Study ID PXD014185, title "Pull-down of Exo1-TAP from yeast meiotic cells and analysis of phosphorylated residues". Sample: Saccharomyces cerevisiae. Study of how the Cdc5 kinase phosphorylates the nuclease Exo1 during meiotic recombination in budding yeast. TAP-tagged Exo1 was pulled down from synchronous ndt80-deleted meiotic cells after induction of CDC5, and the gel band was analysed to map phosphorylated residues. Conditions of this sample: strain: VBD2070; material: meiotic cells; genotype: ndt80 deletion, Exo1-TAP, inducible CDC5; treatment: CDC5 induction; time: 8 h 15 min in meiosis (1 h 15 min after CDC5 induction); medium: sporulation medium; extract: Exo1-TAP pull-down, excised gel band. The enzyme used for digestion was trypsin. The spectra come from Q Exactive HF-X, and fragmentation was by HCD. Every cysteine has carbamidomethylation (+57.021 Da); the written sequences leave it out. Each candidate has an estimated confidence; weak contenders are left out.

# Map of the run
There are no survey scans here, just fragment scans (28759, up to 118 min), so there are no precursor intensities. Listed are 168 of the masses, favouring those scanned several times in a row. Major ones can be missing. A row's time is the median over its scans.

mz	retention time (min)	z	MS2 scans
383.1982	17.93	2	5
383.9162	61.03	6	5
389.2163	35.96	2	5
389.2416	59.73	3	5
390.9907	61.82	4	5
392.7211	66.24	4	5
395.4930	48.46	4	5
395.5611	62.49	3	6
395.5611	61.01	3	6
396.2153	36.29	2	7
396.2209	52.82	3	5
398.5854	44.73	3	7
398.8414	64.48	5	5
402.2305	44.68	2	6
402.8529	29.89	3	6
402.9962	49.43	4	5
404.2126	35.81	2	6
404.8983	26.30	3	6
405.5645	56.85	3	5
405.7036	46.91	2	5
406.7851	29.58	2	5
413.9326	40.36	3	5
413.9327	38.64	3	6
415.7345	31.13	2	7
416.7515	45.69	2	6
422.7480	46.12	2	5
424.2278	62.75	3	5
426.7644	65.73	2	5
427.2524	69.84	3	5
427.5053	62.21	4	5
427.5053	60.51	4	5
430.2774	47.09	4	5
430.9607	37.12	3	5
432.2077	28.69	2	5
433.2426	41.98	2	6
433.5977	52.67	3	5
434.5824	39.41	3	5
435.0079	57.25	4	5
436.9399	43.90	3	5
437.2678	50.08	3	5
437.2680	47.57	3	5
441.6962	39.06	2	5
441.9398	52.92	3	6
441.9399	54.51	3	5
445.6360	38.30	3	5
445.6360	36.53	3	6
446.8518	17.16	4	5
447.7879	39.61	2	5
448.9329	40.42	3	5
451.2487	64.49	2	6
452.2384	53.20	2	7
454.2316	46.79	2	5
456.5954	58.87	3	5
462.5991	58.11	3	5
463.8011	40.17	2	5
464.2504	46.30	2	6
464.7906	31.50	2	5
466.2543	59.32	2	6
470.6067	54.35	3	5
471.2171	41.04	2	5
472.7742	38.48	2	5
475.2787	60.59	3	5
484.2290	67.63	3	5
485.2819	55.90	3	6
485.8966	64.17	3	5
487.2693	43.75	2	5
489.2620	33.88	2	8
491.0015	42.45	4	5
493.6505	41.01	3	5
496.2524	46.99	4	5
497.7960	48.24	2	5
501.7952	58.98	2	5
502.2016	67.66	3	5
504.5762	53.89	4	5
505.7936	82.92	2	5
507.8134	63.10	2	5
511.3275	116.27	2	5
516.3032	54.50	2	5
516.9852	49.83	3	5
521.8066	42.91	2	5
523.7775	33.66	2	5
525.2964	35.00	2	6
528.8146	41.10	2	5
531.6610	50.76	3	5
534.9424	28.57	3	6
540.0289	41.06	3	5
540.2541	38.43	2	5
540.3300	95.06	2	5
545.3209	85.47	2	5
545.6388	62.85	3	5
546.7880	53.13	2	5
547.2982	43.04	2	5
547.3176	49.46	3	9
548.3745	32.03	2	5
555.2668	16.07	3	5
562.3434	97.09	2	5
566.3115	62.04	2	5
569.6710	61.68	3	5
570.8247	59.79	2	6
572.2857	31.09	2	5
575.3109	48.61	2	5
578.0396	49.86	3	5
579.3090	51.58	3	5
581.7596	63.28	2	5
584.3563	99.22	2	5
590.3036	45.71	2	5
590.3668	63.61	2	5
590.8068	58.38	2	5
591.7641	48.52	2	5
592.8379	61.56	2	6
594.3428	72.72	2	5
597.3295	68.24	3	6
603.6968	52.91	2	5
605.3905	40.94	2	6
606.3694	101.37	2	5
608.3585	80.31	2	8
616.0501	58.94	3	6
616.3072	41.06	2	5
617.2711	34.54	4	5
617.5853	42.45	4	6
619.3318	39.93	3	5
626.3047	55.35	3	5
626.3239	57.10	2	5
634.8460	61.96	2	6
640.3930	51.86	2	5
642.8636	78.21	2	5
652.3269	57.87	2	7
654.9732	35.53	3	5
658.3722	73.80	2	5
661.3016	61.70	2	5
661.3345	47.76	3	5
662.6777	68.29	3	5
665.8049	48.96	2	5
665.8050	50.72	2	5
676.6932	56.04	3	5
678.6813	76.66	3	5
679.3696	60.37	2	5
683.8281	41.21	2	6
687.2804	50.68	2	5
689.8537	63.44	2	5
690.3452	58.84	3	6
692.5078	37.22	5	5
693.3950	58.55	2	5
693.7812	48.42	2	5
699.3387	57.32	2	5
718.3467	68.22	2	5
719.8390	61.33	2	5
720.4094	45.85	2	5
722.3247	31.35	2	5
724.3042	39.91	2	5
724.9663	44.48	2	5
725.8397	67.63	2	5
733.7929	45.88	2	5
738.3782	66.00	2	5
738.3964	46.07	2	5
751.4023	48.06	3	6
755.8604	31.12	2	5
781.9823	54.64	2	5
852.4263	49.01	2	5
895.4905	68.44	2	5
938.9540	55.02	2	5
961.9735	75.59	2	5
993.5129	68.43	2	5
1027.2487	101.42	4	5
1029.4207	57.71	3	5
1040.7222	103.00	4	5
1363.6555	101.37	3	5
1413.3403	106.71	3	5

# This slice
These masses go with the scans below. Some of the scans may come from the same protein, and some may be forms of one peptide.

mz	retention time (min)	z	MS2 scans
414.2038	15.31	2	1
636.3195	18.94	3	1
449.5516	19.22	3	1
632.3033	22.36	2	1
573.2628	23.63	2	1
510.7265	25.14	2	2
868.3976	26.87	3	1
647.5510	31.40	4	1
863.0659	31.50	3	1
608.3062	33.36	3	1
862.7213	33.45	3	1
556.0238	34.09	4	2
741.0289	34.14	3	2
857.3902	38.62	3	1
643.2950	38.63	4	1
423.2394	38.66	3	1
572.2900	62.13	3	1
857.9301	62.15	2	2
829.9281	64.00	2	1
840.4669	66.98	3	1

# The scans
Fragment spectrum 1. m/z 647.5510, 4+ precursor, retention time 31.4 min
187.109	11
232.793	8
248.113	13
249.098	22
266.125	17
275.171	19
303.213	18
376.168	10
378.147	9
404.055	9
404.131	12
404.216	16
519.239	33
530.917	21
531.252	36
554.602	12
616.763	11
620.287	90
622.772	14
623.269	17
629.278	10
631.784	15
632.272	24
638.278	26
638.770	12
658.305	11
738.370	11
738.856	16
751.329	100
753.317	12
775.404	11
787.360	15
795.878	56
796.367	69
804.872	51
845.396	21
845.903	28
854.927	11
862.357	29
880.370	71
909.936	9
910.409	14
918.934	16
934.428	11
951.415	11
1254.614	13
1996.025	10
Top hit: QHEAEKEVKVEGEDVEMTDEGAK [90%]
Source protein: Cell division control protein 48 (CDC48, P25694)
Identified fragments:
* 751.33 = y7
* 620.29 = y6
* 880.37 = y8
* 796.37 = b14-NH3++
* 795.88 = b14-H2O++
* 804.87 = b14++
* 519.24 = y5
* 862.36 = y8-H2O
* 845.90 = b15-NH3++
* 249.10 = b2-NH3
* 275.17 = y3
* 266.13 = b2
* 738.86 = b13-NH3++
* 404.22 = y4
* 918.93 = b16++
* 248.11 = b2-H2O
* 934.43 = b8-NH3
* 376.17 = y7++
* 909.94 = b16-H2O++

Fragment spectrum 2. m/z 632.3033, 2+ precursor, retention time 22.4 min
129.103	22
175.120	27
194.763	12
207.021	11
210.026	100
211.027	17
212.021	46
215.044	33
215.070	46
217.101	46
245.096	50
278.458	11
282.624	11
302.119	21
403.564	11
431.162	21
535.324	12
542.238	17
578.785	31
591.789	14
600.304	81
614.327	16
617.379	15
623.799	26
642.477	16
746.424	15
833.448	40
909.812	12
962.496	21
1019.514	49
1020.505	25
Top hit: [Delta:H(2)C(2)]-M[Oxidation]AGESESNLRK [85%]; or something else [15%]
Source protein: Cell division control protein 48 (CDC48, P25694)
Identified fragments:
* 600.30 = parent-CH4SO++
* 245.10 = b2
* 1019.51 = y9
* 217.10 = a2
* 833.45 = y7
* 623.80 = parent-NH3++
* 129.10 = y1-H2O
* 431.16 = b4
* 302.12 = b3
* 962.50 = y8
* 617.38 = y5
* 746.42 = y6

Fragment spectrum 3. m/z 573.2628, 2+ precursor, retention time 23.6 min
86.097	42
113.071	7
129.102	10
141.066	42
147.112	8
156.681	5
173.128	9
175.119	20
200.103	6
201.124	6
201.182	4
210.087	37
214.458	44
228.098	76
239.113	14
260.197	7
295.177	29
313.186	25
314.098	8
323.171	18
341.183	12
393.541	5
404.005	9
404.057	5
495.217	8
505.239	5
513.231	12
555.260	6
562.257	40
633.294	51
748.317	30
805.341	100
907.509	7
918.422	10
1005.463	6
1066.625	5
Top hit: [Delta:H(2)C(2)]-GGSLGDAGGASDR [90%]
Source protein: Cell division control protein 48 (CDC48, P25694)
Identified fragments:
* 805.34 = y9
* 228.10 = b3
* 633.29 = y7
* 141.07 = b2
* 86.10 = imm. L/I
* 562.26 = y6
* 210.09 = b3-H2O
* 748.32 = y8
* 313.19 = a4
* 175.12 = y1
* 323.17 = b4-H2O
* 341.18 = b4
* 513.23 = b6
* 918.42 = y10
* 173.13 = int. SL-CO
* 495.22 = b6-H2O
* 113.07 = a2
* 200.10 = a3
* 1005.46 = y11
* 201.12 = int. SL
* 505.24 = y5

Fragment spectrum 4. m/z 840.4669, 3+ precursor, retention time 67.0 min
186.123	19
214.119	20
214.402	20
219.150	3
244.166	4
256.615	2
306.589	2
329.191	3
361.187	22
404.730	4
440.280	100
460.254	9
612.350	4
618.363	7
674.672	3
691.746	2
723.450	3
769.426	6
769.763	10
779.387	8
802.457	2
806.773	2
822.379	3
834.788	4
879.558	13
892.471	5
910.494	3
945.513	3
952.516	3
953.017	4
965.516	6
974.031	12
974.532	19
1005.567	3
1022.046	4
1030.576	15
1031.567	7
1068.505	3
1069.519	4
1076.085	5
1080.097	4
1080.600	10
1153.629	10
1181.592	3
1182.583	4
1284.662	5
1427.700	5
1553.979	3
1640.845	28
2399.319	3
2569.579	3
Top hit: NVFVIGATNRPDQIDPAILRPGR [90%]
Source protein: Cell division control protein 48 (CDC48, P25694)
Identified fragments:
* 440.28 = y8++
* 1640.85 = b15
* 361.19 = b3
* 214.12 = b2
* 974.53 = y18++ isotope
* 186.12 = a2
* 1030.58 = y19++
* 879.56 = y8
* 974.03 = y18++
* 769.76 = y21+++ isotope
* 1153.63 = y21++
* 1080.60 = y20++ isotope
* 460.25 = b4
* 618.36 = y11++
* 769.43 = y21+++
* 965.52 = y18-NH3++
* 1284.66 = b12
* 953.02 = b18-H2O++ isotope
* 1080.10 = y20++
* 834.79 = parent-NH3+++
* 1022.05 = y19-NH3++
* 612.35 = b6-H2O
* 945.51 = y17++
* 952.52 = b18-H2O++
* 329.19 = y3
* 802.46 = b8

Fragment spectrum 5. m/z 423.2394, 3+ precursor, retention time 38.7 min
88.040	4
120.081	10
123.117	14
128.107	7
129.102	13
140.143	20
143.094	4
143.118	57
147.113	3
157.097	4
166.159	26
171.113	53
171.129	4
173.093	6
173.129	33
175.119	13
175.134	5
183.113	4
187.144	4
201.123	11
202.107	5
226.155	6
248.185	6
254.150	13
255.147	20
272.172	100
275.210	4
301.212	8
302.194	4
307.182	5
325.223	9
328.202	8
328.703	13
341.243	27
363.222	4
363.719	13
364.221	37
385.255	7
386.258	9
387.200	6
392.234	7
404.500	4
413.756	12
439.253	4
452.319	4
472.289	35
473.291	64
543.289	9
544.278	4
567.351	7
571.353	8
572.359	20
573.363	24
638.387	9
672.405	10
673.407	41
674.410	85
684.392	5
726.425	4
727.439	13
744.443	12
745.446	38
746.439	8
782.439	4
Top hit: KPLLDASGVDPR [99%]
Source protein: Cell division control protein 48 (CDC48, P25694)
Identified fragments:
* 272.17 = y2
* 255.15 = y2-NH3
* 175.12 = y1
* 543.29 = y5
* 638.39 = b6
* 567.35 = b5
* 387.20 = y3
* 226.16 = b2
* 782.44 = b8
* 88.04 = imm. D
* 452.32 = b4

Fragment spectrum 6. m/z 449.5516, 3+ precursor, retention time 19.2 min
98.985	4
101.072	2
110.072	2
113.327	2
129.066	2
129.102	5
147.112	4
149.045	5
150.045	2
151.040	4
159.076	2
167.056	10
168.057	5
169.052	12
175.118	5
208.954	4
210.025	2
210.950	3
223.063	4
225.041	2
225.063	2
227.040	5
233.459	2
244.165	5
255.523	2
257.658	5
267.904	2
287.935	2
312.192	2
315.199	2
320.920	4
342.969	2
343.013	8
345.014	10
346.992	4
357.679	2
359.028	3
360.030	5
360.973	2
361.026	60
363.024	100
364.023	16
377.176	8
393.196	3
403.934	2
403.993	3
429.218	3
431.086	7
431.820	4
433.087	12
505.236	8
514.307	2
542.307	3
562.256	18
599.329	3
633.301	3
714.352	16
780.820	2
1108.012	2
Compared with scan 3, this peptide measures about 201.12 Da heavier. The peaks in common include that scan's y1, y5, y6 and y7. Shifted by that mass: that scan's b3 to 429.22 (b5 here), b4 to 542.31 (b6 here), b6 to 714.35 (b8 here).
Top hit: ARGGSLGDAGGASDR [99%]
Source protein: Cell division control protein 48 (CDC48, P25694)
Identified fragments:
* 562.26 = y6
* 714.35 = b8
* 505.24 = y5
* 377.18 = y3
* 175.12 = y1
* 633.30 = y7
* 542.31 = b6
* 599.33 = b7
* 429.22 = b5
* 393.20 = b9++
* 514.31 = a6
* 357.68 = b8++

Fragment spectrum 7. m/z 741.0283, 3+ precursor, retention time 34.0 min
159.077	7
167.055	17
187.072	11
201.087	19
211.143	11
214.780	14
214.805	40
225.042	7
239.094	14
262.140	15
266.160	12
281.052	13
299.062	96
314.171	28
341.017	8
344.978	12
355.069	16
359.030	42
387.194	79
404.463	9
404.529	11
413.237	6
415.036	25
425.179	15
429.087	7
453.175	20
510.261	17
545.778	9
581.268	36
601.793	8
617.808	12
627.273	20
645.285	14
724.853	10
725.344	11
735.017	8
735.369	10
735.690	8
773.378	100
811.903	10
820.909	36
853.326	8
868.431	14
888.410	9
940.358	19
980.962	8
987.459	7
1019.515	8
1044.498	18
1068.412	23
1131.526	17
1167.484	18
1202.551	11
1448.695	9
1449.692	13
Top hit: GEEHKPLLDASGVDPREEDK [99%]
Source protein: Cell division control protein 48 (CDC48, P25694)
Identified fragments:
* 773.38 = y6
* 387.19 = y6++
* 820.91 = y15++
* 581.27 = b5
* 453.18 = b4
* 627.27 = int. PREED
* 1044.50 = y9
* 1131.53 = y10
* 510.26 = b9++
* 262.14 = y2
* 425.18 = a4
* 1449.69 = b14 isotope
* 266.16 = int. HK
* 617.81 = b12++
* 187.07 = b2
* 1202.55 = y11
* 211.14 = int. PL
* 724.85 = b14++
* 811.90 = y15-H2O++
* 1448.70 = b14
* 888.41 = y7
* 545.78 = b10++
* 1019.52 = b9
* 735.02 = parent-H2O+++
* 601.79 = y11++
* 987.46 = y8
* 159.08 = a2
* 413.24 = int. LLDA

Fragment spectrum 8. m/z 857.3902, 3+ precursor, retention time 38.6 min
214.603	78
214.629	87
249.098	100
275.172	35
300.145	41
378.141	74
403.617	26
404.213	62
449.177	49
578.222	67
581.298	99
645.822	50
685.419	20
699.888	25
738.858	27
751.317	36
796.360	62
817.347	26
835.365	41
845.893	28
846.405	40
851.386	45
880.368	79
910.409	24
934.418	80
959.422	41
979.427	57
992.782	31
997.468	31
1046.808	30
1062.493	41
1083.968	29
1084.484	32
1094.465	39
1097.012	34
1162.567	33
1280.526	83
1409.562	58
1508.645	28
Compared with scan 1, the neutral mass is about 17.03 Da lighter. The peaks in common include that scan's y3, y4, y7 and y8. Moved by the same mass, divided by the ion's charge: that scan's b2 to 249.10, b14++ to 796.36, b16++ to 910.41.
Top hit: [Gln->pyro-Glu]-QHEAEKEVKVEGEDVEMTDEGAK [99%]
Source protein: Cell division control protein 48 (CDC48, P25694)
Identified fragments:
* 249.10 = b2
* 581.30 = b10++
* 1280.53 = y12
* 934.42 = b8
* 880.37 = y8
* 378.14 = b3
* 578.22 = b5
* 404.21 = y4
* 796.36 = b14++
* 1409.56 = y13
* 979.43 = y9
* 645.82 = b11++
* 449.18 = b4
* 851.39 = parent-H2O+++
* 835.37 = b7
* 1094.47 = y10
* 751.32 = y7
* 275.17 = y3
* 1097.01 = y20++
* 1083.97 = b19++
* 1508.65 = y14
* 845.89 = b15++
* 738.86 = b13++
* 817.35 = b7-H2O
* 910.41 = b16++

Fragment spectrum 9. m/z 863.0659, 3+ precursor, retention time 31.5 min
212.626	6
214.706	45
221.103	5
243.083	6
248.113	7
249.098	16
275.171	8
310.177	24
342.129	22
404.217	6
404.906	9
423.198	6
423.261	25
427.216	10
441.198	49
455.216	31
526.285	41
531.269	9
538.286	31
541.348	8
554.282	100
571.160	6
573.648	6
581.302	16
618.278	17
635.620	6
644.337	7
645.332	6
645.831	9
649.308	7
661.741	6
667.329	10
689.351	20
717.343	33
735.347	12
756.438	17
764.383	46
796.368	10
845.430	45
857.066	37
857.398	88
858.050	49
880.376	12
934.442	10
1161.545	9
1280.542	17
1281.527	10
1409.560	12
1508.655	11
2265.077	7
Same neutral mass as scan 1, in a different charge state and at about the same time. Recurring here: scan 1's y3, y4 and y8.
Top hit: QHEAEKEVKVEGEDVEMTDEGAK [90%]
Source protein: Cell division control protein 48 (CDC48, P25694)
Identified fragments:
* 857.40 = parent-NH3+++
* 857.07 = parent-H2O+++
* 1280.54 = y12
* 249.10 = b2-NH3
* 581.30 = b10-NH3++
* 880.38 = y8
* 1508.66 = y14
* 934.44 = b8-NH3
* 796.37 = b14-NH3++
* 1161.55 = y21++
* 645.83 = b11-NH3++
* 275.17 = y3
* 248.11 = b2-H2O
* 404.22 = y4
* 645.33 = b11-H2O++

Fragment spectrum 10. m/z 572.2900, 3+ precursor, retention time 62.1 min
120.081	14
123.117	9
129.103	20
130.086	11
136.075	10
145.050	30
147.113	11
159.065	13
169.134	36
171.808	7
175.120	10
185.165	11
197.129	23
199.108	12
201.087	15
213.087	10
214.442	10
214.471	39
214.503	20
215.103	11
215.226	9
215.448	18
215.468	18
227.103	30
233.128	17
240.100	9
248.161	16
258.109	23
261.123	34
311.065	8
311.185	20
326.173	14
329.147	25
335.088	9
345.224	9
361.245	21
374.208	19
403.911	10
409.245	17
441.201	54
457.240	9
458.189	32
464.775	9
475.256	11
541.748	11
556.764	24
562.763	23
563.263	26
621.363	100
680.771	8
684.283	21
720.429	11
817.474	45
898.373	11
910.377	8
Top hit: AEQEPEVDPVPYITK [99%]
Source protein: Cell division control protein 48 (CDC48, P25694)
Identified fragments:
* 621.36 = y5
* 441.20 = int. PEVD
* 817.47 = y7
* 458.19 = b4
* 329.15 = b3
* 361.25 = y3
* 684.28 = b6
* 129.10 = y1-H2O
* 311.19 = y5++
* 374.21 = int. PYI
* 409.25 = y7++
* 248.16 = y2
* 201.09 = b2
* 326.17 = int. PEV
* 898.37 = b8
* 130.09 = y1-NH3
* 147.11 = y1
* 720.43 = y6
* 475.26 = int. PYIT
* 136.08 = imm. Y

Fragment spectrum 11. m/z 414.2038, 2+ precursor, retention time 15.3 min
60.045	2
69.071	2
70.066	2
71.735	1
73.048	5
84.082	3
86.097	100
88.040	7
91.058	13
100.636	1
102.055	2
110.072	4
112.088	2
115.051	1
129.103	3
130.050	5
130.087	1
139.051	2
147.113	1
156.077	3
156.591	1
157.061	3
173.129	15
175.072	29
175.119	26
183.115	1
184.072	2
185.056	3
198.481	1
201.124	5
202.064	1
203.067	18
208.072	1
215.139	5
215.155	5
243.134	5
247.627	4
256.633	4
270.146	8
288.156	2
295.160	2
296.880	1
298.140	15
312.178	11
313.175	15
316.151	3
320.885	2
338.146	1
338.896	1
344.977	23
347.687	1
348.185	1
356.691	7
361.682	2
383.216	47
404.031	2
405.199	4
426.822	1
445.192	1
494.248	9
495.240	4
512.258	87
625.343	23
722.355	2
Top hit: DSIEAHR [99%]
Source protein: Cell division control protein 48 (CDC48, P25694)
Identified fragments:
* 86.10 = imm. L/I
* 512.26 = y4
* 383.22 = y3
* 175.07 = a2
* 175.12 = y1
* 625.34 = y5
* 203.07 = b2
* 173.13 = int. SI-CO
* 298.14 = b3-H2O
* 313.18 = y5++
* 312.18 = y2
* 494.25 = y4-H2O
* 88.04 = a1
* 356.69 = y6++
* 243.13 = int. IE
* 201.12 = int. SI
* 215.14 = int. IE-CO
* 247.63 = y4-H2O++
* 110.07 = imm. H
* 256.63 = y4++
* 405.20 = parent-H2O++
* 316.15 = b3
* 185.06 = b2-H2O
* 112.09 = imm. R-NH3
* 60.05 = imm. S
* 288.16 = a3
* 102.06 = imm. E
* 338.15 = int. EAH
* 347.69 = y6-H2O++
* 445.19 = b4

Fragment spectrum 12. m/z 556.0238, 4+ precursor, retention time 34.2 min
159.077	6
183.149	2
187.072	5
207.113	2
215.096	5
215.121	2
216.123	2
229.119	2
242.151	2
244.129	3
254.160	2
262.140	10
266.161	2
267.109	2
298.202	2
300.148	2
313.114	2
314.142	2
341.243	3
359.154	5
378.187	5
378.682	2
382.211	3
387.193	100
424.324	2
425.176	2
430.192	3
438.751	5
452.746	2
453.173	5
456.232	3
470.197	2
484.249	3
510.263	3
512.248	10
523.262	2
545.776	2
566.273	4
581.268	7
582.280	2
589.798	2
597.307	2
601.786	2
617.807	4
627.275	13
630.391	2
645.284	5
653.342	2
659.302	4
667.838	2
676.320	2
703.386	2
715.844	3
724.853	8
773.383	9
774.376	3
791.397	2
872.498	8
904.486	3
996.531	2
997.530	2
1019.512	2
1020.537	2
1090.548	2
The same neutral mass as scan 7, in a different charge state and at about the same time. The peaks in common include scan 7's b9++, b10++, b12++, b14++, y2, y6, y6++ and y11++.
Top hit: GEEHKPLLDASGVDPREEDK [99%]
Source protein: Cell division control protein 48 (CDC48, P25694)
Identified fragments:
* 387.19 = y6++
* 627.28 = int. PREED
* 512.25 = int. PREE
* 262.14 = y2
* 773.38 = y6
* 724.85 = b14++
* 581.27 = b5
* 159.08 = a2
* 187.07 = b2
* 453.17 = b4
* 359.15 = int. SGVD
* 378.19 = y6-H2O++
* 617.81 = b12++
* 659.30 = y12++
* 566.27 = y10++
* 244.13 = y2-H2O
* 715.84 = y13++
* 774.38 = b7-NH3
* 510.26 = b9++
* 904.49 = b8
* 267.11 = int. EH
* 425.18 = a4
* 378.68 = y6-NH3++
* 545.78 = b10++
* 1019.51 = b9
* 791.40 = b7
* 229.12 = int. LD
* 601.79 = y11++
* 266.16 = int. HK
* 1090.55 = b10
* 254.16 = int. PR
* 676.32 = y5
* 452.75 = b8++

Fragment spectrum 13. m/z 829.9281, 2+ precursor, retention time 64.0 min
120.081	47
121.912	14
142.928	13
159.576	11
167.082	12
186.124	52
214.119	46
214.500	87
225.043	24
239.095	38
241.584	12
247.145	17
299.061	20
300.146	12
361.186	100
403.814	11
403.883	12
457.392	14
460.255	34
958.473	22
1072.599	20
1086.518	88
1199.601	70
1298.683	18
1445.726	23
Compared with scan 4, the neutral mass is about 860.54 Da lighter. Shared peaks include scan 4's b2, b3 and b4.
Top hit: NVFVIGATNRPDQID [90%]
Source protein: Cell division control protein 48 (CDC48, P25694)
Identified fragments:
* 361.19 = b3
* 1086.52 = y10
* 1199.60 = y11
* 186.12 = a2
* 120.08 = imm. F
* 214.12 = b2
* 460.26 = b4
* 1445.73 = y13
* 1072.60 = b10
* 1298.68 = y12
* 247.15 = int. VF

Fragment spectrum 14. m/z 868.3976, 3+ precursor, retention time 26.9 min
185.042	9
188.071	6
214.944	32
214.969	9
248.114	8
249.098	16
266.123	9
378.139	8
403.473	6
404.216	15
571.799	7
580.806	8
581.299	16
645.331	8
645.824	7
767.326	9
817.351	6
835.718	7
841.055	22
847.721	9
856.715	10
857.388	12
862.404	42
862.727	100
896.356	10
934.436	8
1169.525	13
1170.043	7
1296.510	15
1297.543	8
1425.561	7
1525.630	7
Against scan 9, this peptide measures about 16.00 Da heavier. The peaks in common include that scan's y4. Moved by the same mass, divided by the ion's charge: scan 9's y8 to 896.36, y12 to 1296.51, y21++ to 1169.53.
Top hit: QHEAEKEVKVEGEDVEM[Oxidation]TDEGAK [90%]
Source protein: Cell division control protein 48 (CDC48, P25694)
Identified fragments:
* 862.73 = parent-NH3+++
* 862.40 = parent-H2O+++
* 581.30 = b10-NH3++
* 249.10 = b2-NH3
* 1296.51 = y12
* 404.22 = y4
* 1169.53 = y21++
* 896.36 = y8
* 767.33 = y7
* 266.12 = b2
* 645.33 = b11-H2O++
* 934.44 = b8-NH3
* 580.81 = b10-H2O++
* 248.11 = b2-H2O
* 378.14 = b3-NH3
* 1425.56 = y13
* 645.82 = b11-NH3++

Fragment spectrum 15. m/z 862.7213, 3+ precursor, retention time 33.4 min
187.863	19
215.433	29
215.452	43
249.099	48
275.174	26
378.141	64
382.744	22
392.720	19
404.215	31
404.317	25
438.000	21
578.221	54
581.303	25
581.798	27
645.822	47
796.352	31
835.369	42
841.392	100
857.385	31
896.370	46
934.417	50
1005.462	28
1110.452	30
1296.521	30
Against scan 8, this peptide measures about 15.99 Da heavier. Recurring here: that scan's b5, b7, b8, b10++, b11++, b14++, y3 and y4. Moved by the same mass: that scan's y8 to 896.37, y10 to 1110.45, y12 to 1296.52.
Top hit: [Gln->pyro-Glu]-QHEAEKEVKVEGEDVEM[Oxidation]TDEGAK [99%]
Source protein: Cell division control protein 48 (CDC48, P25694)
Identified fragments:
* 841.39 = parent-CH4SO+++
* 378.14 = b3
* 578.22 = b5
* 934.42 = b8
* 249.10 = b2
* 645.82 = b11++
* 896.37 = y8
* 835.37 = b7
* 796.35 = b14++
* 404.22 = y4
* 1296.52 = y12
* 1110.45 = y10
* 275.17 = y3
* 581.30 = b10++

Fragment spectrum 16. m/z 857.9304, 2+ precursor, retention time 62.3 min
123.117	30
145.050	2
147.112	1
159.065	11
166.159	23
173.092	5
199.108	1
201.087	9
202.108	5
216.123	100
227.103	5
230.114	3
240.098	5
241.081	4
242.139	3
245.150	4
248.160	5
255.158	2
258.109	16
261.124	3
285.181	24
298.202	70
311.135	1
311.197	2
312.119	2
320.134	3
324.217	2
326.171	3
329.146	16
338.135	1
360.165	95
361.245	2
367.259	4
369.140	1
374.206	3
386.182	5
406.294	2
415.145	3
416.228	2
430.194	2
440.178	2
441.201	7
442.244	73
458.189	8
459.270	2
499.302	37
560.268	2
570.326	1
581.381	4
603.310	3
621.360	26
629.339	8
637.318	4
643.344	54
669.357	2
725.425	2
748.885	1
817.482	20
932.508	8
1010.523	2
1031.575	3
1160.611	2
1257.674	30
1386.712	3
Same neutral mass as scan 10, at another charge and at about the same time. Shared peaks include scan 10's b2, b3, b4, y1, y2, y3, y5 and y7.
Top hit: AEQEPEVDPVPYITK [99%]
Source protein: Cell division control protein 48 (CDC48, P25694)
Identified fragments:
* 1257.67 = y11
* 621.36 = y5
* 817.48 = y7
* 329.15 = b3
* 201.09 = b2
* 629.34 = y11++
* 458.19 = b4
* 932.51 = y8
* 248.16 = y2
* 173.09 = a2
* 1031.58 = y9
* 1386.71 = y12
* 361.25 = y3
* 430.19 = a4
* 1160.61 = y10
* 440.18 = b4-H2O
* 312.12 = b3-NH3
* 311.14 = b3-H2O
* 748.89 = y13-H2O++
* 147.11 = y1

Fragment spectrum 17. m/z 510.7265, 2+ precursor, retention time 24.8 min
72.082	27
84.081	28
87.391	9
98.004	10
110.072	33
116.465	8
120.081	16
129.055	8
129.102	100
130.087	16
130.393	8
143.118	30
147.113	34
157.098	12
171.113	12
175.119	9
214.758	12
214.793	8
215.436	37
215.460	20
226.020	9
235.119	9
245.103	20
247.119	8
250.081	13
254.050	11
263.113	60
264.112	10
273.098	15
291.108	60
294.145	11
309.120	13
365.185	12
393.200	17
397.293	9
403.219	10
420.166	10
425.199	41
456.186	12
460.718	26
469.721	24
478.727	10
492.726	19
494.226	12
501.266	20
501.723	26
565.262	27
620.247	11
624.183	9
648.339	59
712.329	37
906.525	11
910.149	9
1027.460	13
Top hit: [Acetyl]-EHFAEAM[Oxidation]K [85%]; or something else [15%]
Source protein: Cell division control protein 48 (CDC48, P25694)
Identified fragments:
* 129.10 = y1-H2O
* 291.11 = b2-H2O
* 425.20 = y7++
* 712.33 = y6
* 147.11 = y1
* 110.07 = imm. H
* 84.08 = imm. K-NH3
* 565.26 = y5
* 501.72 = parent-H2O++
* 501.27 = y5-CH4SO
* 393.20 = y7-CH4SO++
* 130.09 = y1-NH3
* 120.08 = imm. F
* 309.12 = b2
* 456.19 = b3
* 494.23 = y4
* 365.19 = y3
* 294.15 = y2
* 478.73 = parent-CH4SO++
* 264.11 = b4++

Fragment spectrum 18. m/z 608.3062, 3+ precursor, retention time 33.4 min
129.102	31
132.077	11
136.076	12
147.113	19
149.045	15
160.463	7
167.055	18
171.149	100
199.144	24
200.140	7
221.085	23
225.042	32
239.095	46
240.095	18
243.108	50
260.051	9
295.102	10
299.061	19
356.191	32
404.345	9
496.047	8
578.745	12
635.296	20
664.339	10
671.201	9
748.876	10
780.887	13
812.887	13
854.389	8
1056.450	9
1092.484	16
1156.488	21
Top hit: VVNQLLTEM[Oxidation]DGM[Oxidation]NAKK [90%]
Source protein: Cell division control protein 48 (CDC48, P25694)
Identified fragments:
* 171.15 = a2
* 356.19 = int. NQL
* 129.10 = y1-H2O
* 199.14 = b2
* 1156.49 = y10
* 635.30 = y11++
* 147.11 = y1
* 780.89 = y14-CH4SO++
* 812.89 = y14++
* 578.75 = y10++
* 664.34 = y6

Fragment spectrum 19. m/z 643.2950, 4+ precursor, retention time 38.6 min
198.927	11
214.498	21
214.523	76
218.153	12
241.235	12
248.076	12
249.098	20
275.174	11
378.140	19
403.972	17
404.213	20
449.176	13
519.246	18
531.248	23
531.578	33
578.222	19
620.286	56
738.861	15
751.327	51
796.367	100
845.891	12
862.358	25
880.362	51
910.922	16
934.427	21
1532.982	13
Same neutral mass as scan 8, in a different charge state and at about the same time. Recurring here: that scan's b8, b13++, b14++, b15++, y3, y4, y7 and y8.
Top hit: [Gln->pyro-Glu]-QHEAEKEVKVEGEDVEMTDEGAK [99%]
Source protein: Cell division control protein 48 (CDC48, P25694)
Identified fragments:
* 796.37 = b14++
* 620.29 = y6
* 880.36 = y8
* 751.33 = y7
* 531.58 = b14+++ isotope
* 862.36 = y8-H2O
* 531.25 = b14+++
* 934.43 = b8
* 249.10 = b2
* 404.21 = y4
* 378.14 = b3
* 578.22 = b5
* 519.25 = y5
* 738.86 = b13++
* 449.18 = b4
* 845.89 = b15++
* 218.15 = y2
* 275.17 = y3

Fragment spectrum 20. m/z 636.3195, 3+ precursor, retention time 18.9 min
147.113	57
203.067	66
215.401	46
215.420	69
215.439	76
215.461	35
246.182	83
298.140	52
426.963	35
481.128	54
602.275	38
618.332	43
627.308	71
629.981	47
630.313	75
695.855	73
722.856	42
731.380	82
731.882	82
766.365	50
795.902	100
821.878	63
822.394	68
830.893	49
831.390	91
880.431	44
Top hit: DSIEAHRQHEAEKEVK with an M+1 precursor [99%]
Source protein: Cell division control protein 48 (CDC48, P25694)
Identified fragments:
* 795.90 = y13++
* 831.39 = b14++ isotope
* 246.18 = y2
* 731.88 = y12++ isotope
* 731.38 = y12++
* 630.31 = parent-NH3+++
* 695.86 = y11++
* 203.07 = b2
* 821.88 = b14-H2O++
* 147.11 = y1
* 298.14 = b3-H2O
* 766.37 = b13++
* 830.89 = b14++
* 629.98 = parent-H2O+++
* 880.43 = b15++
* 618.33 = y10-H2O++
* 722.86 = y12-NH3++
* 602.28 = b10++

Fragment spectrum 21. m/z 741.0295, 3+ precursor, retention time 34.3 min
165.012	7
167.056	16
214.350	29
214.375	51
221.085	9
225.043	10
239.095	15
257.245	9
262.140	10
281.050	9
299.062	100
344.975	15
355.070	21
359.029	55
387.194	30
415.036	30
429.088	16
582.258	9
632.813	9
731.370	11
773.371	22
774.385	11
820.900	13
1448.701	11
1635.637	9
The same neutral mass as scan 12, in a different charge state and at about the same time. Shared peaks include that scan's y2, y6 and y6++.
Top hit: GEEHKPLLDASGVDPREEDK [60%]; or something else [40%]
Source protein: Cell division control protein 48 (CDC48, P25694), if the peptide is right
Identified fragments:
* 387.19 = y6++
* 773.37 = y6
* 820.90 = y15++
* 1448.70 = b14
* 774.39 = b7-NH3
* 262.14 = y2

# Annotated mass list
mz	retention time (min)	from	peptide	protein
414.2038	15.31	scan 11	DSIEAHR	CDC48
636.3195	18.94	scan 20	DSIEAHRQHEAEKEVK with an M+1 precursor	CDC48
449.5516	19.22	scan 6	ARGGSLGDAGGASDR	CDC48
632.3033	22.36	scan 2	[Delta:H(2)C(2)]-M[Oxidation]AGESESNLRK	CDC48
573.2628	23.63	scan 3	[Delta:H(2)C(2)]-GGSLGDAGGASDR	CDC48
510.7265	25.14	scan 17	[Acetyl]-EHFAEAM[Oxidation]K	CDC48
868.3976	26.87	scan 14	QHEAEKEVKVEGEDVEM[Oxidation]TDEGAK	CDC48
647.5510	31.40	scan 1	QHEAEKEVKVEGEDVEMTDEGAK	CDC48
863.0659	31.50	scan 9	QHEAEKEVKVEGEDVEMTDEGAK	CDC48
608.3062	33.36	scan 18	VVNQLLTEM[Oxidation]DGM[Oxidation]NAKK	CDC48
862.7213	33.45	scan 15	[Gln->pyro-Glu]-QHEAEKEVKVEGEDVEM[Oxidation]TDEGAK	CDC48
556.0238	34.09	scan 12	GEEHKPLLDASGVDPREEDK	CDC48
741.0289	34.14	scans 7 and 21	GEEHKPLLDASGVDPREEDK	CDC48
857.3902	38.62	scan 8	[Gln->pyro-Glu]-QHEAEKEVKVEGEDVEMTDEGAK	CDC48
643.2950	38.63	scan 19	[Gln->pyro-Glu]-QHEAEKEVKVEGEDVEMTDEGAK	CDC48
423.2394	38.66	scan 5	KPLLDASGVDPR	CDC48
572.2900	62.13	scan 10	AEQEPEVDPVPYITK	CDC48
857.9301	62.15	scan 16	AEQEPEVDPVPYITK	CDC48
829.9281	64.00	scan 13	NVFVIGATNRPDQID	CDC48
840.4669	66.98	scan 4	NVFVIGATNRPDQIDPAILRPGR	CDC48

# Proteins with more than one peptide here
- Scans 1, 2, 3, 4, 5, 6, 7, 8, 9, 10, 11, 12, 13, 14, 15, 16, 17, 18, 19 and 20: 13 peptides of Cell division control protein 48 (CDC48, P25694). These scans cover residues 2-21, 288-298, 595-648 and 711-763 of its 835 residues. Scan 21 may belong here too.